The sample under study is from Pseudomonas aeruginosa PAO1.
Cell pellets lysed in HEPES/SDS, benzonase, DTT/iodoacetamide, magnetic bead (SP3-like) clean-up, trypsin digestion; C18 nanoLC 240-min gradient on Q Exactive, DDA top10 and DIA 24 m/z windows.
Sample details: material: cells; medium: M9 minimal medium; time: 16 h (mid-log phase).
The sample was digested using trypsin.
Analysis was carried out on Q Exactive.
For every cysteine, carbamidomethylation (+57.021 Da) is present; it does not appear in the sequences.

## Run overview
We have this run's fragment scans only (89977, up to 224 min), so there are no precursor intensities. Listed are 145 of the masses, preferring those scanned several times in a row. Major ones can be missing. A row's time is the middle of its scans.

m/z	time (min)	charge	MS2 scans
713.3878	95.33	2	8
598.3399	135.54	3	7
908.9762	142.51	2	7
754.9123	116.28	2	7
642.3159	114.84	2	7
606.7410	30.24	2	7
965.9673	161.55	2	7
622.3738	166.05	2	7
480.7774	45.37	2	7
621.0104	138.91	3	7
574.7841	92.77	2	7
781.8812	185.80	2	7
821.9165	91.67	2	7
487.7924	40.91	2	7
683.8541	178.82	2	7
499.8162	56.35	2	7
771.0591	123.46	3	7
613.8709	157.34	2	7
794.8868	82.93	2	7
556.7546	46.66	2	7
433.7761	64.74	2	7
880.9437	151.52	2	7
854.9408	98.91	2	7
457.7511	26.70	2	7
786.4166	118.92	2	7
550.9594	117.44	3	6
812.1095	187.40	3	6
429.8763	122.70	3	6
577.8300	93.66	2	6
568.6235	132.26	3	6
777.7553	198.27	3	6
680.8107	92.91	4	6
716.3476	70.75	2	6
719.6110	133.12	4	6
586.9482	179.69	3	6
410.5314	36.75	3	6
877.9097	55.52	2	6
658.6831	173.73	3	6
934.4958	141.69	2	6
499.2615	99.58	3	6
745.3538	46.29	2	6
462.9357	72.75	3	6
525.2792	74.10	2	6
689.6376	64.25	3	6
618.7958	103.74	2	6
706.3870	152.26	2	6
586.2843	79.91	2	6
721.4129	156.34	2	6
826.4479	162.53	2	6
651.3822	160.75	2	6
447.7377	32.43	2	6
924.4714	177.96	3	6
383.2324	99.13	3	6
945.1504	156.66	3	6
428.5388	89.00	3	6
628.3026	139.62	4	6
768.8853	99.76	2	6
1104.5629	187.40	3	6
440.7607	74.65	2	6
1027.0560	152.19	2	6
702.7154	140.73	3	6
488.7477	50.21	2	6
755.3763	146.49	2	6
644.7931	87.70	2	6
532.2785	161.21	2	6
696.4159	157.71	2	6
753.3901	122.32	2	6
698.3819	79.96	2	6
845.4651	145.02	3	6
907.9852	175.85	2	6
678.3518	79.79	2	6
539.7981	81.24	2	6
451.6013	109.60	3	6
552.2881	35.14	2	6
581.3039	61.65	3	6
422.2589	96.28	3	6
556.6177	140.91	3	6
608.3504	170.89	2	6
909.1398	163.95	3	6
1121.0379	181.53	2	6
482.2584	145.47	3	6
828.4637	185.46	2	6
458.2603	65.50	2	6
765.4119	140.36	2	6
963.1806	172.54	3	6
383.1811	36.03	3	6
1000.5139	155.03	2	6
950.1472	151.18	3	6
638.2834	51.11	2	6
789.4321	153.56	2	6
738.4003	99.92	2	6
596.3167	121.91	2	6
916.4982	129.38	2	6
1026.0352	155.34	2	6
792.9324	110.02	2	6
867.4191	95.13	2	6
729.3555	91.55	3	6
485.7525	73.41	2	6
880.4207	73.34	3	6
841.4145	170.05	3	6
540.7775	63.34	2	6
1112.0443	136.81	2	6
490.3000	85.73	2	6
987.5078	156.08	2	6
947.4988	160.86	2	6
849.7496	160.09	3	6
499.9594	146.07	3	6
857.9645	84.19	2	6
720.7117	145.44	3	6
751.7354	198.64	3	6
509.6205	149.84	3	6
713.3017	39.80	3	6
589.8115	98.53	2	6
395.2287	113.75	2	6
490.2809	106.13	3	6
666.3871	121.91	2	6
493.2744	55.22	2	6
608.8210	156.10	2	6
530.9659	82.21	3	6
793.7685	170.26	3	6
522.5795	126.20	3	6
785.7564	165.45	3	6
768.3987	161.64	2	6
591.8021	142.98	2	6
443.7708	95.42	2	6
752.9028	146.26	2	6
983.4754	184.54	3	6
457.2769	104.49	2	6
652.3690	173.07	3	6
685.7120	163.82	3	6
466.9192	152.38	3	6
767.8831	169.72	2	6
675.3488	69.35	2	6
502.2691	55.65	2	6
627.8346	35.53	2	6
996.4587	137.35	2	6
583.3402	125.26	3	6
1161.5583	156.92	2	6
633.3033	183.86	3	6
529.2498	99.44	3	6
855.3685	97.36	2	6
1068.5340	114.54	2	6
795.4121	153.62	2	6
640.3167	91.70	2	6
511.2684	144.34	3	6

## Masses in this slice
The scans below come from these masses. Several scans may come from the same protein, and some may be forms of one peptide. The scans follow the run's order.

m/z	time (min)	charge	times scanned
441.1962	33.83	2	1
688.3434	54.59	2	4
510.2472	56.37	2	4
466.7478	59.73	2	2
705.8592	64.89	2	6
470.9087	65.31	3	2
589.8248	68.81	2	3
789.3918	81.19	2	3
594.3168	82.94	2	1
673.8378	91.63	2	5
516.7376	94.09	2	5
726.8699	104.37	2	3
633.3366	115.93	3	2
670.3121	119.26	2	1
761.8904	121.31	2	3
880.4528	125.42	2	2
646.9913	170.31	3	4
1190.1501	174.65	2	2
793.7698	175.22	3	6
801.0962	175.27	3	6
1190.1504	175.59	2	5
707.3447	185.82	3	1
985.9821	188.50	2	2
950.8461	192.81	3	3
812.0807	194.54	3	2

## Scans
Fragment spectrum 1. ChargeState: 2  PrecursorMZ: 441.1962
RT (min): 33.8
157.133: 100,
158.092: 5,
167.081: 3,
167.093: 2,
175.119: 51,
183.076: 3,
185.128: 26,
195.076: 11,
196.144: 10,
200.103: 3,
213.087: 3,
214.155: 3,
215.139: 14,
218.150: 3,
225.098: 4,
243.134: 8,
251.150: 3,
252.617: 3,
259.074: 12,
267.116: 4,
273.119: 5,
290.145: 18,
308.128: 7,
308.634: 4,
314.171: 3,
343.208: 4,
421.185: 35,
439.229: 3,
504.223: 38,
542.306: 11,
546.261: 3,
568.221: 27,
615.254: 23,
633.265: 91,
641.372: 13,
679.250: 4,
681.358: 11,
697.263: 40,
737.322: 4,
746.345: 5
What each peak is: 175.119: y1 +R; 290.145: y2 +D; 421.185: y3 +M; 568.221: y4 +M[+15.9949]; 697.263: y5 +E; 185.128: b2 +AL; 314.171: b3 +E; 158.092: y1-NH3; 273.119: y2-NH3; 504.223: y4-CH4SO; 633.265: y5-CH4SO; 679.250: y5-H2O; 746.345: y6-CH4SO; 157.133: a2; 215.139: int. LE-CO; 243.134: int. LE
Peptide: ALEM[+15.9949]MDR
Conf.: near certain
Protein: Cell shape-determining protein MreB (mreB, Q9HVU0)

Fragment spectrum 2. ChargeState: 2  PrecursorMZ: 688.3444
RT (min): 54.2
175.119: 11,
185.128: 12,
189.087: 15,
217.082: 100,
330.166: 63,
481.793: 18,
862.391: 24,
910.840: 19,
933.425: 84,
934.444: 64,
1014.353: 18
What each peak is: 175.119: y1 +R; 862.391: y8; 933.425: y9 +A; 217.082: b2 +SE; 330.166: b3 +L; 189.087: a2; 185.128: int. IA
Peptide: SELIASNENGSVR
Conf.: very likely
Protein: B-type flagellar hook-associated protein 2 (fliD, Q9K3C5)

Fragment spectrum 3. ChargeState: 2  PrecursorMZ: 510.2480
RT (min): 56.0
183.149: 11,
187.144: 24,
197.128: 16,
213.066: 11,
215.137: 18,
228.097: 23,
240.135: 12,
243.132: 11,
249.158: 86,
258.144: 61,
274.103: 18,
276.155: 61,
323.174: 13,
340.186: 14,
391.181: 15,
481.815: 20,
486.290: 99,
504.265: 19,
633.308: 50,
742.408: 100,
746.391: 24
What each peak is: 276.155: y2 +EK; 391.181: y3 +D; 504.265: y4 +I; 633.308: y5 +E; 746.391: y6 +L; 274.103: b3 +DGT; 258.144: y2-H2O
Peptide: DGTLEIDEK
Conf.: near certain
Protein: B-type flagellar hook-associated protein 2 (fliD, Q9K3C5)

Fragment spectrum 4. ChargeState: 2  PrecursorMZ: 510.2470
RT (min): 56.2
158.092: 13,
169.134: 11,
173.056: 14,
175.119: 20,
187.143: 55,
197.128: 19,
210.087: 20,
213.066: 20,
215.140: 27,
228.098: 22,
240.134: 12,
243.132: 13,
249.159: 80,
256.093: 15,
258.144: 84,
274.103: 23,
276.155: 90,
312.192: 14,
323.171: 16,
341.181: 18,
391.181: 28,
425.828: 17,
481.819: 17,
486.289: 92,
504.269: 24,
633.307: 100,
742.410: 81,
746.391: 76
The same precursor as scan 3 and at about the same time. Recurring here: scan 3's b3, y2, y3, y4, y5 and y6.
What each peak is: 276.155: y2 +EK; 391.181: y3 +D; 504.269: y4 +I; 633.307: y5 +E; 746.391: y6 +L; 173.056: b2 +DG; 274.103: b3 +T; 258.144: y2-H2O; 256.093: b3-H2O; 187.143: int. TL-CO; 197.128: int. TL-H2O; 215.140: int. TL; 243.132: int. LE
Peptide: DGTLEIDEK
Conf.: near certain
Protein: B-type flagellar hook-associated protein 2 (fliD, Q9K3C5)

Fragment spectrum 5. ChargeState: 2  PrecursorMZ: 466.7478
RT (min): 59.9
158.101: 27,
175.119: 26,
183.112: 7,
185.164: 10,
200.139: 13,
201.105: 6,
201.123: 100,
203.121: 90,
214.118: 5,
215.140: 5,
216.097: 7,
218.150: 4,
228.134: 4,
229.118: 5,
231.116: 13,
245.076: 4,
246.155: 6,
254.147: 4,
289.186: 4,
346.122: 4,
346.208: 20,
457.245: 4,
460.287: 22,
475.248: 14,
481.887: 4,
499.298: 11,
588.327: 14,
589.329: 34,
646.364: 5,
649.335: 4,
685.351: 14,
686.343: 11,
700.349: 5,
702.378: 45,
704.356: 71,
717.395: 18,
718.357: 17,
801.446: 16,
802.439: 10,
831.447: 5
What each peak is: 218.150: y2 +AK; 289.186: y3 +A; 346.208: y4 +G; 475.248: y5 +E; 702.378: y7 +NL; 801.446: y8 +V; 231.116: b2 +MV; 200.139: y2-H2O; 201.123: y2-NH3; 457.245: y5-H2O; 685.351: y7-NH3; 203.121: a2; 214.118: int. VN; 228.134: int. NL
Peptide: MVNLEGAAK
Conf.: near certain
Protein: B-type flagellar hook-associated protein 2 (fliD, Q9K3C5)

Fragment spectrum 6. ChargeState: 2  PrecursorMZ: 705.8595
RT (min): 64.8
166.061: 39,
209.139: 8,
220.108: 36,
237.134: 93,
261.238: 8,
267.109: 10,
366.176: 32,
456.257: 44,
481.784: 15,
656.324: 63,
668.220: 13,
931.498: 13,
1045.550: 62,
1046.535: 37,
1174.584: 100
What each peak is: 456.257: y4; 931.498: y8; 1045.550: y9 +N; 1174.584: y10 +E; 656.324: y11^2 +H; 237.134: b2 +VH; 366.176: b3 +E; 209.139: a2; 267.109: int. HE
Peptide: VHENSFLQPSPR
Conf.: very likely
Protein: Cell shape-determining protein MreB (mreB, Q9HVU0)

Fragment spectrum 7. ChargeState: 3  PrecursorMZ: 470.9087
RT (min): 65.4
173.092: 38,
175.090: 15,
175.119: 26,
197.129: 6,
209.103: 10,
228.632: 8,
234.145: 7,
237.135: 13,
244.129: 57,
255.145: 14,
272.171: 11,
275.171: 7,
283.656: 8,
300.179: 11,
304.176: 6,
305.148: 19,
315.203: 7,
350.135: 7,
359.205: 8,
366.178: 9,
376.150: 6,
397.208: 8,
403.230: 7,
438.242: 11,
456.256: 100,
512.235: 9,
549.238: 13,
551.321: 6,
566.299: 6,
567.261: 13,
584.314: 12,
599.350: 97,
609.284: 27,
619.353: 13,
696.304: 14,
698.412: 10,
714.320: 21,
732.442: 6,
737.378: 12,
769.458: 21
Same neutral mass as scan 6, at another charge. Recurring here: scan 6's b2, b3 and y4.
What each peak is: 175.119: y1 +R; 272.171: y2 +P; 359.205: y3 +S; 456.256: y4 +P; 228.632: y4^2; 584.314: y5 +Q; 237.135: b2 +VH; 366.178: b3 +E; 714.320: b6 +NSF; 255.145: y2-NH3; 438.242: y4-H2O; 566.299: y5-H2O; 283.656: y5-H2O^2; 549.238: b5-H2O; 696.304: b6-H2O
Peptide: VHENSFLQPSPR
Conf.: near certain
Protein: Cell shape-determining protein MreB (mreB, Q9HVU0)

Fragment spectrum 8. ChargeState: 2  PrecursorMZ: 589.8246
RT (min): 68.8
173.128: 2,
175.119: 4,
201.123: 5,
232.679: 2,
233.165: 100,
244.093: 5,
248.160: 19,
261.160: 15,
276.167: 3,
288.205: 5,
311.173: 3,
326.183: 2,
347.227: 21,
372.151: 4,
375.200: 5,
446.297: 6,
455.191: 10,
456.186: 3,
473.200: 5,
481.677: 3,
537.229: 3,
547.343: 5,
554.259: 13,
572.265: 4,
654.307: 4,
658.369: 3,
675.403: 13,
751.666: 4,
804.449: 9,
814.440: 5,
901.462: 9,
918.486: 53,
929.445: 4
What each peak is: 248.160: y2 +TK; 347.227: y3 +V; 446.297: y4 +V; 547.343: y5 +T; 675.403: y6 +Q; 804.449: y7 +E; 918.486: y8 +N; 261.160: b2 +FI; 375.200: b3 +N; 658.369: y6-NH3; 901.462: y8-NH3; 233.165: a2; 173.128: int. TV-CO; 201.123: int. TV; 244.093: int. NE; 372.151: int. NEQ; 473.200: int. NEQT
Peptide: FINEQTVVTK
Conf.: near certain
Protein: B-type flagellar hook-associated protein 2 (fliD, Q9K3C5)

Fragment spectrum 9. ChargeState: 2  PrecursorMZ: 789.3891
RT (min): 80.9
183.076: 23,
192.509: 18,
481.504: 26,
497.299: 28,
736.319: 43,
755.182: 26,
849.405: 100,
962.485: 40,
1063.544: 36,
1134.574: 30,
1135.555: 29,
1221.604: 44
What each peak is: 736.319: y7; 849.405: y8 +I; 962.485: y9 +I; 1063.544: y10 +T; 1134.574: y11 +A; 1221.604: y12 +S; 183.076: b2-H2O
Peptide: EAGVSATIITDNSGSR
Conf.: very likely
Protein: B-type flagellar hook-associated protein 2 (fliD, Q9K3C5)

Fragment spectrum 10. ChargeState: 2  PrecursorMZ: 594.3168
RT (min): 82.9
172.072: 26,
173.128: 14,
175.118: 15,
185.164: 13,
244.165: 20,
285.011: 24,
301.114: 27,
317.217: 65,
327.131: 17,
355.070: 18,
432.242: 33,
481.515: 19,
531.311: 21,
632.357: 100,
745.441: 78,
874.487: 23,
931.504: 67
What each peak is: 317.217: y3 +GLK; 432.242: y4 +D; 531.311: y5 +V; 632.357: y6 +T; 745.441: y7 +I; 874.487: y8 +E; 931.504: y9 +G; 172.072: int. NG; 301.114: int. NGE
Peptide: AANGEITVDGLK
Conf.: near certain
Protein: B-type flagellar hook-associated protein 2 (fliD, Q9K3C5)

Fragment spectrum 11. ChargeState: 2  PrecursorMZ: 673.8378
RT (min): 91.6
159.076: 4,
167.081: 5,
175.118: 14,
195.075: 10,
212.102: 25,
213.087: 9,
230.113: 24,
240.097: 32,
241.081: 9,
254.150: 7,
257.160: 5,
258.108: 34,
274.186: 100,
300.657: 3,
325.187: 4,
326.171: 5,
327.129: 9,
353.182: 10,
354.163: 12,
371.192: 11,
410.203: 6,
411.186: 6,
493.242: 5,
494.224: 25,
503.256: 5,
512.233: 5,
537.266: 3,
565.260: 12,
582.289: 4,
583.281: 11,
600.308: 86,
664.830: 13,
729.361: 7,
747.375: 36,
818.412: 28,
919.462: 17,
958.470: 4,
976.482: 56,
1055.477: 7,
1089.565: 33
What each peak is: 175.118: y1 +R; 274.186: y2 +V; 503.256: y5 +GGD; 300.657: y6^2 +P; 818.412: y8 +AF; 919.462: y9 +T; 976.482: y10 +G; 1089.565: y11 +I; 258.108: b2 +QE; 371.192: b3 +I; 257.160: y2-NH3; 240.097: b2-H2O; 241.081: b2-NH3; 353.182: b3-H2O; 354.163: b3-NH3; 410.203: b4-H2O; 411.186: b4-NH3; 512.233: b5-NH3; 582.289: b6-H2O; 729.361: b7-H2O; 1055.477: b11-H2O; 230.113: a2; 664.830: prec-H2O^2; 159.076: int. GT; 212.102: int. PGG; 327.129: int. PGGD
Peptide: QEIGTAFPGGDVR
Conf.: near certain
Protein: Cell shape-determining protein MreB (mreB, Q9HVU0)

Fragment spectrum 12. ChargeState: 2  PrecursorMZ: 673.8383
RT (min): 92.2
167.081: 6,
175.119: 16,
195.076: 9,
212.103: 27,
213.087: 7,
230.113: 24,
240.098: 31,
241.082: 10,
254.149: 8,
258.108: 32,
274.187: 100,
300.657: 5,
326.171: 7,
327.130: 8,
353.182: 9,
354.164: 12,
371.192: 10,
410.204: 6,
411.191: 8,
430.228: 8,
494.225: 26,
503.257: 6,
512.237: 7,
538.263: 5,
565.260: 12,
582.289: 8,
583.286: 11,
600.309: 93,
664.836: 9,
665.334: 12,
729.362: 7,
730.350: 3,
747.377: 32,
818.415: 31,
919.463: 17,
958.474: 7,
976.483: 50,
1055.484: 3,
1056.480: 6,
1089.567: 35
The same precursor as scan 11. Recurring here: scan 11's y1, y2, y5, y6^2, y8, y9, y10 and y11.
What each peak is: 175.119: y1 +R; 274.187: y2 +V; 503.257: y5 +GGD; 300.657: y6^2 +P; 818.415: y8 +AF; 919.463: y9 +T; 976.483: y10 +G; 1089.567: y11 +I; 258.108: b2 +QE; 371.192: b3 +I; 583.286: y6-NH3; 240.098: b2-H2O; 241.082: b2-NH3; 353.182: b3-H2O; 354.164: b3-NH3; 410.204: b4-H2O; 411.191: b4-NH3; 512.237: b5-NH3; 582.289: b6-H2O; 729.362: b7-H2O; 1055.484: b11-H2O; 230.113: a2; 664.836: prec-H2O^2; 212.103: int. PGG; 327.130: int. PGGD; 665.334: prec-H2O^2+i
Peptide: QEIGTAFPGGDVR
Conf.: near certain
Protein: Cell shape-determining protein MreB (mreB, Q9HVU0)

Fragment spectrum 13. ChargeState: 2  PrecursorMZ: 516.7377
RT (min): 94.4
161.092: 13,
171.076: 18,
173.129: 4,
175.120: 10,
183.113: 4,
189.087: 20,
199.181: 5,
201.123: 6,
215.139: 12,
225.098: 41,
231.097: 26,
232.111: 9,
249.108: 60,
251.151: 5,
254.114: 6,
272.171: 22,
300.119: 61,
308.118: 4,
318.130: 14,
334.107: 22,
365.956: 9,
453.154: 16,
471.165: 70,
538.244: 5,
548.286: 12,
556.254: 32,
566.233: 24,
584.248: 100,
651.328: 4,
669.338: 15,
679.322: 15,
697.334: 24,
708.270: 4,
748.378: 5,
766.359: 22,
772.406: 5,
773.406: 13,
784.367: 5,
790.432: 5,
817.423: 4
What each peak is: 249.108: y2 +TE; 225.098: b2 +HS; 471.165: b4 +MD; 584.248: b5 +L; 697.334: b6 +L; 784.367: b7 +S; 231.097: y2-H2O; 318.130: y3-H2O; 453.154: b4-H2O; 566.233: b5-H2O; 679.322: b6-H2O; 766.359: b7-H2O; 556.254: a5; 669.338: a6; 161.092: int. ST-CO; 171.076: int. ST-H2O; 173.129: int. LS-CO; 183.113: int. LS-H2O; 189.087: int. ST; 201.123: int. LS; 334.107: int. SMD
Peptide: HSMDLLSTE
Conf.: near certain
Protein: Cell shape-determining protein MreB (mreB, Q9HVU0)

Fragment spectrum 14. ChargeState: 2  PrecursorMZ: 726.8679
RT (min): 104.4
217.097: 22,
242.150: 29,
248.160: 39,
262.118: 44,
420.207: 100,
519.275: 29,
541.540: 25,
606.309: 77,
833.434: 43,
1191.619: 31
What each peak is: 248.160: y2 +TK; 420.207: y4 +GD; 519.275: y5 +V; 606.309: y6 +S; 833.434: y8 +NI; 1191.619: y12; 262.118: b2 +FN
Peptide: FNSGTLNISVGDTK
Conf.: very likely
Protein: B-type flagellar hook-associated protein 2 (fliD, Q9K3C5)

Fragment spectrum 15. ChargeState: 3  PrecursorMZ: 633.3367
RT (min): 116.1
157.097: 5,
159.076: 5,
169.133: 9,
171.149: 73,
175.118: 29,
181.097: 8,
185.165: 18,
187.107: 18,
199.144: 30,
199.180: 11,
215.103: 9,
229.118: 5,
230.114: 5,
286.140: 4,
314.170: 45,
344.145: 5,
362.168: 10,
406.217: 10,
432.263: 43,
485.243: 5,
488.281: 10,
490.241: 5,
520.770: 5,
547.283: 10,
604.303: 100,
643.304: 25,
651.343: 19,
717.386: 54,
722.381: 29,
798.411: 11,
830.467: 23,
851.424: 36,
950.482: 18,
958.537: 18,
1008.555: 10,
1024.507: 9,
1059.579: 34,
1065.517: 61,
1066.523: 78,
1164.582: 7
What each peak is: 175.118: y1 +R; 547.283: y5; 604.303: y6 +G; 717.386: y7 +L; 830.467: y8 +L; 958.537: y10 +GA; 1059.579: y11 +T; 157.097: b2 +VG; 286.140: b3 +E; 643.304: b6 +DKN; 362.168: b7-NH3^2; 490.241: b10-H2O^2; 1164.582: b12-NH3; 159.076: int. TG; 187.107: int. SV; 230.114: int. TGA
Peptide: VGEDKNPVTGALLGDASVR
Conf.: near certain
Protein: B-type flagellar hook-associated protein 2 (fliD, Q9K3C5)

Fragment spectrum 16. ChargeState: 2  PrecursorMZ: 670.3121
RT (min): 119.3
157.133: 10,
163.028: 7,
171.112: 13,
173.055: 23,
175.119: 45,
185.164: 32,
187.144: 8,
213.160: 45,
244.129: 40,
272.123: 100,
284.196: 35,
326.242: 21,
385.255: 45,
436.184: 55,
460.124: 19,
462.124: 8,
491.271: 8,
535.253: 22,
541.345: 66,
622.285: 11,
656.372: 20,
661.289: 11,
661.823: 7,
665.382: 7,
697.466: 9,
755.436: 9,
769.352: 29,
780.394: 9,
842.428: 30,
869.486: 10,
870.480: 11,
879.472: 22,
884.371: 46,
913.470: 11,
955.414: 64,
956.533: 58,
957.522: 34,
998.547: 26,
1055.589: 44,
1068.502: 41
What each peak is: 436.184: y3 +CEK; 535.253: y4 +V; 622.285: y5 +S; 769.352: y6 +F; 884.371: y7 +D; 955.414: y8 +A; 1068.502: y9 +I; 173.055: b2 +DG; 272.123: b3 +V; 244.129: a3
Peptide: DGVIADFSVCEK
Conf.: near certain
Protein: Cell shape-determining protein MreB (mreB, Q9HVU0)
Further peaks fit a co-eluting peptide: GIIVSNVDGVPIR, 2+, precursor 669.89. Ions: 171.112: b2; 175.119: y1; 284.196: b3; 385.255: y3; 541.345: y5; 656.372: y6; 755.436: y7; 869.486: y8

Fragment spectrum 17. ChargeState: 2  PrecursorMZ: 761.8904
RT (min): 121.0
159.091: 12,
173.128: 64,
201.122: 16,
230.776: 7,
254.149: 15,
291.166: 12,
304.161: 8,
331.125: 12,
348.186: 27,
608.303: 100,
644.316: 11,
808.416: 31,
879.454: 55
What each peak is: 291.166: y3 +SGK; 348.186: y4 +G; 608.303: y6 +PY; 808.416: y8 +SL; 879.454: y9 +A; 201.122: b2 +SI; 644.316: b6; 173.128: a2; 331.125: int. TDN
Peptide: SITDNLASLPYGSGK
Conf.: very likely
Protein: B-type flagellar hook-associated protein 2 (fliD, Q9K3C5)

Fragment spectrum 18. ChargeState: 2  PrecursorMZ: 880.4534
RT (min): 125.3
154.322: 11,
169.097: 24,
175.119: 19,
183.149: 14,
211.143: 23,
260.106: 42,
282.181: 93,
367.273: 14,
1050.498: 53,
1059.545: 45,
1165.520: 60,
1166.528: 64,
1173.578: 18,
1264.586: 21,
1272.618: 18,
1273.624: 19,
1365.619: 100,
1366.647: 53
What each peak is: 175.119: y1 +R; 1050.498: y10; 1165.520: y11 +D; 1264.586: y12 +V; 1365.619: y13 +T; 211.143: b2 +LP; 282.181: b3 +A; 183.149: a2; 169.097: int. PA; 260.106: int. AGM; 1166.528: y11+i
Peptide: LPAITVDSSNNTLAGMR
Conf.: very likely
Protein: B-type flagellar hook-associated protein 2 (fliD, Q9K3C5)

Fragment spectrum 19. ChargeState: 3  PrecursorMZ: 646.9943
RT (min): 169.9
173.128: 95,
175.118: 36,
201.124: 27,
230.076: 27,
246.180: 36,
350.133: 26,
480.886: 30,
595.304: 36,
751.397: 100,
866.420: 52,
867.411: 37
What each peak is: 246.180: y2 +VK; 595.304: y5 +SFD; 751.397: y7 +GV; 866.420: y8 +D; 201.124: b2 +SI; 173.128: a2; 350.133: int. SFD
Peptide: SIASNSVSDVIDGVSFDVK
Conf.: very likely
Protein: B-type flagellar hook-associated protein 2 (fliD, Q9K3C5)

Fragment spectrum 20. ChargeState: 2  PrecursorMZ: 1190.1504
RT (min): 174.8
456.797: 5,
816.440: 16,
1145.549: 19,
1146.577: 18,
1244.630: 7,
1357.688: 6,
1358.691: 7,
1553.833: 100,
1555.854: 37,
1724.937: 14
What each peak is: 816.440: y7; 1244.630: y11; 1553.833: y14 +PVI
Peptide: LLAQETGLPVIVAEEPLTCVAR
Conf.: toss-up
Protein: Cell shape-determining protein MreB (mreB, Q9HVU0), if the peptide is right

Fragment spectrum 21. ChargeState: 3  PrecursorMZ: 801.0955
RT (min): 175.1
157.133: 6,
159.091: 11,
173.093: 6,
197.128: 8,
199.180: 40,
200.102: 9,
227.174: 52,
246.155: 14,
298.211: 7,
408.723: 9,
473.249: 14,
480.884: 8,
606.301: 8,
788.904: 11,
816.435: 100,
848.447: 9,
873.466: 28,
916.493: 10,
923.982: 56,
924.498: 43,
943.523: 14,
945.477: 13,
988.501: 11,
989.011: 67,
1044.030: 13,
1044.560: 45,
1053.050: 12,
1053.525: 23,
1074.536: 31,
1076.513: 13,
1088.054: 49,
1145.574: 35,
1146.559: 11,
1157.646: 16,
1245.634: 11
What each peak is: nothing assigned
Peptide: unknown

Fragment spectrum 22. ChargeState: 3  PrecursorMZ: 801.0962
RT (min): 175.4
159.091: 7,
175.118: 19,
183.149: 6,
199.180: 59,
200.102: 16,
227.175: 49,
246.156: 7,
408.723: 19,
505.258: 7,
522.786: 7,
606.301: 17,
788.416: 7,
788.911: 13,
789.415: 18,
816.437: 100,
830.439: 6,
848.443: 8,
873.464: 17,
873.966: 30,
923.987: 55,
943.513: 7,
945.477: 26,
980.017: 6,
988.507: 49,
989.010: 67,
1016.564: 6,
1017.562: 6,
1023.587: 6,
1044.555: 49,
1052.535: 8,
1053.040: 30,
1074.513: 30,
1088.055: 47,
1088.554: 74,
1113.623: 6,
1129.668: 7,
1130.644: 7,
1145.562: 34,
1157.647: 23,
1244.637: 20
What each peak is: nothing assigned
Peptide: no confident match

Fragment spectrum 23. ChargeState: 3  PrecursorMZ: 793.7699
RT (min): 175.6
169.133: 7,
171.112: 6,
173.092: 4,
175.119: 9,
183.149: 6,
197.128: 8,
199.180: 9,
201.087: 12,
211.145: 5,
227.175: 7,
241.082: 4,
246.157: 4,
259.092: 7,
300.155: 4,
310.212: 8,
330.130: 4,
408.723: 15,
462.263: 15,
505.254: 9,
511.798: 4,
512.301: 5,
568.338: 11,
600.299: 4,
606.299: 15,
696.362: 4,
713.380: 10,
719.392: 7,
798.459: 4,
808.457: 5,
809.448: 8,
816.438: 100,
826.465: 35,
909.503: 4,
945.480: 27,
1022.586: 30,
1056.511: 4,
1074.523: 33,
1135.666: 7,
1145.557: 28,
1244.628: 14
What each peak is: 175.119: y1 +R; 246.157: y2 +A; 505.254: y4 +CV; 606.299: y5 +T; 719.392: y6 +L; 816.438: y7 +P; 408.723: y7^2; 945.480: y8 +E; 1074.523: y9 +E; 1145.557: y10 +A; 1244.628: y11 +V; 227.175: b2 +LL; 713.380: b7; 826.465: b8 +L; 1022.586: b10 +PV; 1135.666: b11 +I; 1056.511: y9-H2O; 808.457: b8-H2O; 199.180: a2; 169.133: int. PV-CO; 171.112: int. GL; 173.092: int. AE-CO; 183.149: int. LP-CO; 197.128: int. PV; 201.087: int. AE; 211.145: int. LP; 241.082: int. EE-H2O; 259.092: int. EE; 300.155: int. VAE; 310.212: int. LPV; 330.130: int. AEE
Peptide: LLAQETGLPVIVAEEPLTCVAR
Conf.: near certain
Protein: Cell shape-determining protein MreB (mreB, Q9HVU0)

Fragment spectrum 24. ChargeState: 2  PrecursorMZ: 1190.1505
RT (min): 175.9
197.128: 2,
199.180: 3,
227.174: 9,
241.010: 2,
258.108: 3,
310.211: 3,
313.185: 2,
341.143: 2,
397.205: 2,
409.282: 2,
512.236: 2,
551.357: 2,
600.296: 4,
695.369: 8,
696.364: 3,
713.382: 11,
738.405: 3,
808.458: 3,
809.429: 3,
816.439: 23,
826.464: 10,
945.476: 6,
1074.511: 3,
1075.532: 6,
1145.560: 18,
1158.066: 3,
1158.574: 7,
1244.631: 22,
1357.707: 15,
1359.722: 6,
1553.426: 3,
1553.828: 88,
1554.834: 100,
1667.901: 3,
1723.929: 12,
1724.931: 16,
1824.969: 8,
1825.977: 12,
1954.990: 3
The same neutral mass as scan 23, in a different charge state and at about the same time. Shared peaks include scan 23's b2, b7, b8, y7, y8, y9, y10 and y11.
What each peak is: 816.439: y7; 945.476: y8 +E; 1074.511: y9 +E; 1145.560: y10 +A; 1244.631: y11 +V; 1357.707: y12 +I; 1553.828: y14 +PV; 1723.929: y16 +GL; 1824.969: y17 +T; 227.174: b2 +LL; 713.382: b7; 826.464: b8 +L; 695.369: b7-H2O; 696.364: b7-NH3; 808.458: b8-H2O; 809.429: b8-NH3; 199.180: a2; 197.128: int. PV; 258.108: int. QE; 310.211: int. LPV; 313.185: int. LAQ; 409.282: int. PVIV; 1554.834: y14+i; 1724.931: y16+i; 1825.977: y17+i
Peptide: LLAQETGLPVIVAEEPLTCVAR
Conf.: near certain
Protein: Cell shape-determining protein MreB (mreB, Q9HVU0)

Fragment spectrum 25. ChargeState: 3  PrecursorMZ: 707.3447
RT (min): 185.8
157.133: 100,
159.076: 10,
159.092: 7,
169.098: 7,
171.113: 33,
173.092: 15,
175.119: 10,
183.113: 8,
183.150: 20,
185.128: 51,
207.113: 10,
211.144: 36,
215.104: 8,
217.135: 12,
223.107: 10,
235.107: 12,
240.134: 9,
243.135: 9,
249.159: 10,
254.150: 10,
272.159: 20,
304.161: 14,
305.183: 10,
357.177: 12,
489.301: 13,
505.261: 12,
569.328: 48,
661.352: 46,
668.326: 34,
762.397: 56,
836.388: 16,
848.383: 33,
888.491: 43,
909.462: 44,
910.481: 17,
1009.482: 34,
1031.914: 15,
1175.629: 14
What each peak is: 489.301: y5; 661.352: y7 +GD; 762.397: y8 +T; 909.462: y9 +F; 185.128: b2 +AI; 272.159: b3 +S; 254.150: b3-H2O; 157.133: a2; 357.177: int. EGVA
Peptide: AISADFEGVASYFTGDTGLAK
Conf.: very likely
Protein: B-type flagellar hook-associated protein 2 (fliD, Q9K3C5)

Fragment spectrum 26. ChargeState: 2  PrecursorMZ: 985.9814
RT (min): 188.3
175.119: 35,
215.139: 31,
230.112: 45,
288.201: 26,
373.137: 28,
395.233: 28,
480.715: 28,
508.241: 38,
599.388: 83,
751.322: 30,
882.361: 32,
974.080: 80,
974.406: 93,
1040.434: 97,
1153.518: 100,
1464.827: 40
What each peak is: 508.241: y4; 751.322: y6 +QD; 882.361: y7 +M; 1040.434: y9 +SA; 1153.518: y10 +L; 215.139: b2 +LT; 230.112: int. TQ; 373.137: int. QDE
Peptide: LTTQFNLLSAMQDEMTK
Conf.: very likely
Protein: B-type flagellar hook-associated protein 2 (fliD, Q9K3C5)

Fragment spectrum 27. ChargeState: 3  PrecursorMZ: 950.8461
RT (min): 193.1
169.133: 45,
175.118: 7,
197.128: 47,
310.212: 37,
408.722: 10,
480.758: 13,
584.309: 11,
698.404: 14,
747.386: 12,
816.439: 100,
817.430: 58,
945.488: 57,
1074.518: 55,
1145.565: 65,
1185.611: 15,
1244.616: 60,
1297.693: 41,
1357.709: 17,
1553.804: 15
Relative to scan 23, the neutral mass is about 471.23 Da heavier. Recurring here: scan 23's y1, y7, y7^2, y8, y9, y10 and y11. Moved by the same mass: that scan's b2 to 698.404 (b6 here), b8 to 1297.693 (b12 here).
What each peak is: 175.118: y1 +R; 816.439: y7; 408.722: y7^2; 945.488: y8 +E; 1074.518: y9 +E; 1145.565: y10 +A; 1244.616: y11 +V; 1357.709: y12 +I; 698.404: b6; 1297.693: b12; 169.133: int. PV-CO; 197.128: int. PV; 310.212: int. LPV
Peptide: DLDKLLAQETGLPVIVAEEPLTCVAR
Conf.: very likely
Protein: Cell shape-determining protein MreB (mreB, Q9HVU0)

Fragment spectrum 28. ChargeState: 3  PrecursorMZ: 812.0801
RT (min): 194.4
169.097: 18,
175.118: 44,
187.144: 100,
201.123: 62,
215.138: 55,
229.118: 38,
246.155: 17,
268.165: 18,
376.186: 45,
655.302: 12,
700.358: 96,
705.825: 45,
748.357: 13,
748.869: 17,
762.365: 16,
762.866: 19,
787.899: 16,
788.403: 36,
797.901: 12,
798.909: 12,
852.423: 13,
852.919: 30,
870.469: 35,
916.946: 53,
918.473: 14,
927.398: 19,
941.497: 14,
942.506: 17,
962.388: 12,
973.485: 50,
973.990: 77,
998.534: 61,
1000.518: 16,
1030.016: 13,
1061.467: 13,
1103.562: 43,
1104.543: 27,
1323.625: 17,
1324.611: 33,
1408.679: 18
What each peak is: 175.118: y1 +R; 246.155: y2 +A; 700.358: y6; 870.469: y8 +GL; 941.497: y9 +A; 998.534: y10 +G; 852.423: y17^2; 916.946: y18^2 +E; 973.485: y19^2 +I; 1030.016: y20^2 +L; 1103.562: y21^2 +F; 229.118: b2 +EV; 376.186: b3 +F; 1323.625: b12; 201.123: a2; 268.165: int. GLP; 973.990: y19^2+i
Peptide: EVFLIEEPMAAAIGAGLPVEEAR and a sodium ion in place of a proton (+21.982 Da), position not fixed by the fragments
Conf.: very likely
Protein: Cell shape-determining protein MreB (mreB, Q9HVU0)

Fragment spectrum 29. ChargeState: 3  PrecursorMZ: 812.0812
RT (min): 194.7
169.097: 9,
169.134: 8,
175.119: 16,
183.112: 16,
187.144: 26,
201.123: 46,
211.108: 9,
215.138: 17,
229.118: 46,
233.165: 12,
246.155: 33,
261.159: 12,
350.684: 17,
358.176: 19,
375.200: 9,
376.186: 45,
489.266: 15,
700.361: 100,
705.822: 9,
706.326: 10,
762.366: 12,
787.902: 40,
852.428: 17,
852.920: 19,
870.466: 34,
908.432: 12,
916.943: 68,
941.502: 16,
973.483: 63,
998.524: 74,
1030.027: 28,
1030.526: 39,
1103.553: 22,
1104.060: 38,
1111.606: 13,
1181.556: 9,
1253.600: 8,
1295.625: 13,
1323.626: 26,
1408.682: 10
Same precursor as scan 28 and at about the same time. The peaks in common include that scan's y8, y9, y10, y17^2, y18^2, y19^2, y20^2 and y21^2.
What each peak is: 175.119: y1 +R; 246.155: y2 +A; 375.200: y3 +E; 700.361: y6 +PVE; 350.684: y6^2; 870.466: y8 +GL; 941.502: y9 +A; 998.524: y10 +G; 1111.606: y11 +I; 852.428: y17^2; 916.943: y18^2 +E; 973.483: y19^2 +I; 1030.027: y20^2 +L; 1103.553: y21^2 +F; 229.118: b2 +EV; 376.186: b3 +F; 489.266: b4 +L; 1181.556: b10; 1323.626: b12 +AA; 908.432: y18-NH3^2; 211.108: b2-H2O; 358.176: b3-H2O; 201.123: a2; 1295.625: a12; 233.165: int. FL-CO; 261.159: int. FL; 1030.526: y20^2+i; 1104.060: y21^2+i
Peptide: EVFLIEEPMAAAIGAGLPVEEAR + a sodium ion in place of a proton (+21.982 Da) (site open)
Conf.: very likely
Protein: Cell shape-determining protein MreB (mreB, Q9HVU0)

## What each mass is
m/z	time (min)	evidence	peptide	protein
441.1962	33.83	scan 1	ALEM[+15.9949]MDR	mreB
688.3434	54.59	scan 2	SELIASNENGSVR	fliD
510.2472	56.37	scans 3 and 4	DGTLEIDEK	fliD
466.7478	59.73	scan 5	MVNLEGAAK	fliD
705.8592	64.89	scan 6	VHENSFLQPSPR	mreB
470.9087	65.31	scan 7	VHENSFLQPSPR	mreB
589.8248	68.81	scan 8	FINEQTVVTK	fliD
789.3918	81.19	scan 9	EAGVSATIITDNSGSR	fliD
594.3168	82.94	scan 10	AANGEITVDGLK	fliD
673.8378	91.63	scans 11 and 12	QEIGTAFPGGDVR	mreB
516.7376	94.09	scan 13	HSMDLLSTE	mreB
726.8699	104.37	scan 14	FNSGTLNISVGDTK	fliD
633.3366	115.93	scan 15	VGEDKNPVTGALLGDASVR	fliD
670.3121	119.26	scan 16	DGVIADFSVCEK	mreB
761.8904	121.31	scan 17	SITDNLASLPYGSGK	fliD
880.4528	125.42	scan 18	LPAITVDSSNNTLAGMR	fliD
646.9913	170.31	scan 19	SIASNSVSDVIDGVSFDVK	fliD
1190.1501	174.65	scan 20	LLAQETGLPVIVAEEPLTCVAR (uncertain)	mreB, if the peptide is right
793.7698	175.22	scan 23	LLAQETGLPVIVAEEPLTCVAR	mreB
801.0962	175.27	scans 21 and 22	unknown	-
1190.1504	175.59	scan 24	LLAQETGLPVIVAEEPLTCVAR	mreB
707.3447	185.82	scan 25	AISADFEGVASYFTGDTGLAK	fliD
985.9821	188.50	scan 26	LTTQFNLLSAMQDEMTK	fliD
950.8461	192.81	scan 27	DLDKLLAQETGLPVIVAEEPLTCVAR	mreB
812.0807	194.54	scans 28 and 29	EVFLIEEPMAAAIGAGLPVEEAR with a sodium ion in place of a proton (+21.982 Da) (unlocalised)	mreB

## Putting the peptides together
- Scans 1, 6, 7, 11, 12, 13, 16, 23, 24, 27, 28 and 29: 8 peptides of Cell shape-determining protein MreB (mreB, Q9HVU0). These scans cover residues 76-87, 96-107, 135-157, 218-230, 300-325 and 330-345 of its 345 residues. Scan 20 may belong here too.
- Scans 2, 3, 4, 5, 8, 9, 10, 14, 15, 17, 18, 19, 25 and 26: 13 peptides of B-type flagellar hook-associated protein 2 (fliD, Q9K3C5). These scans cover residues 20-28, 121-151, 160-175, 229-240, 242-260, 297-325, 333-345, 357-365, 370-390, 438-454 and 458-472 of its 474 residues.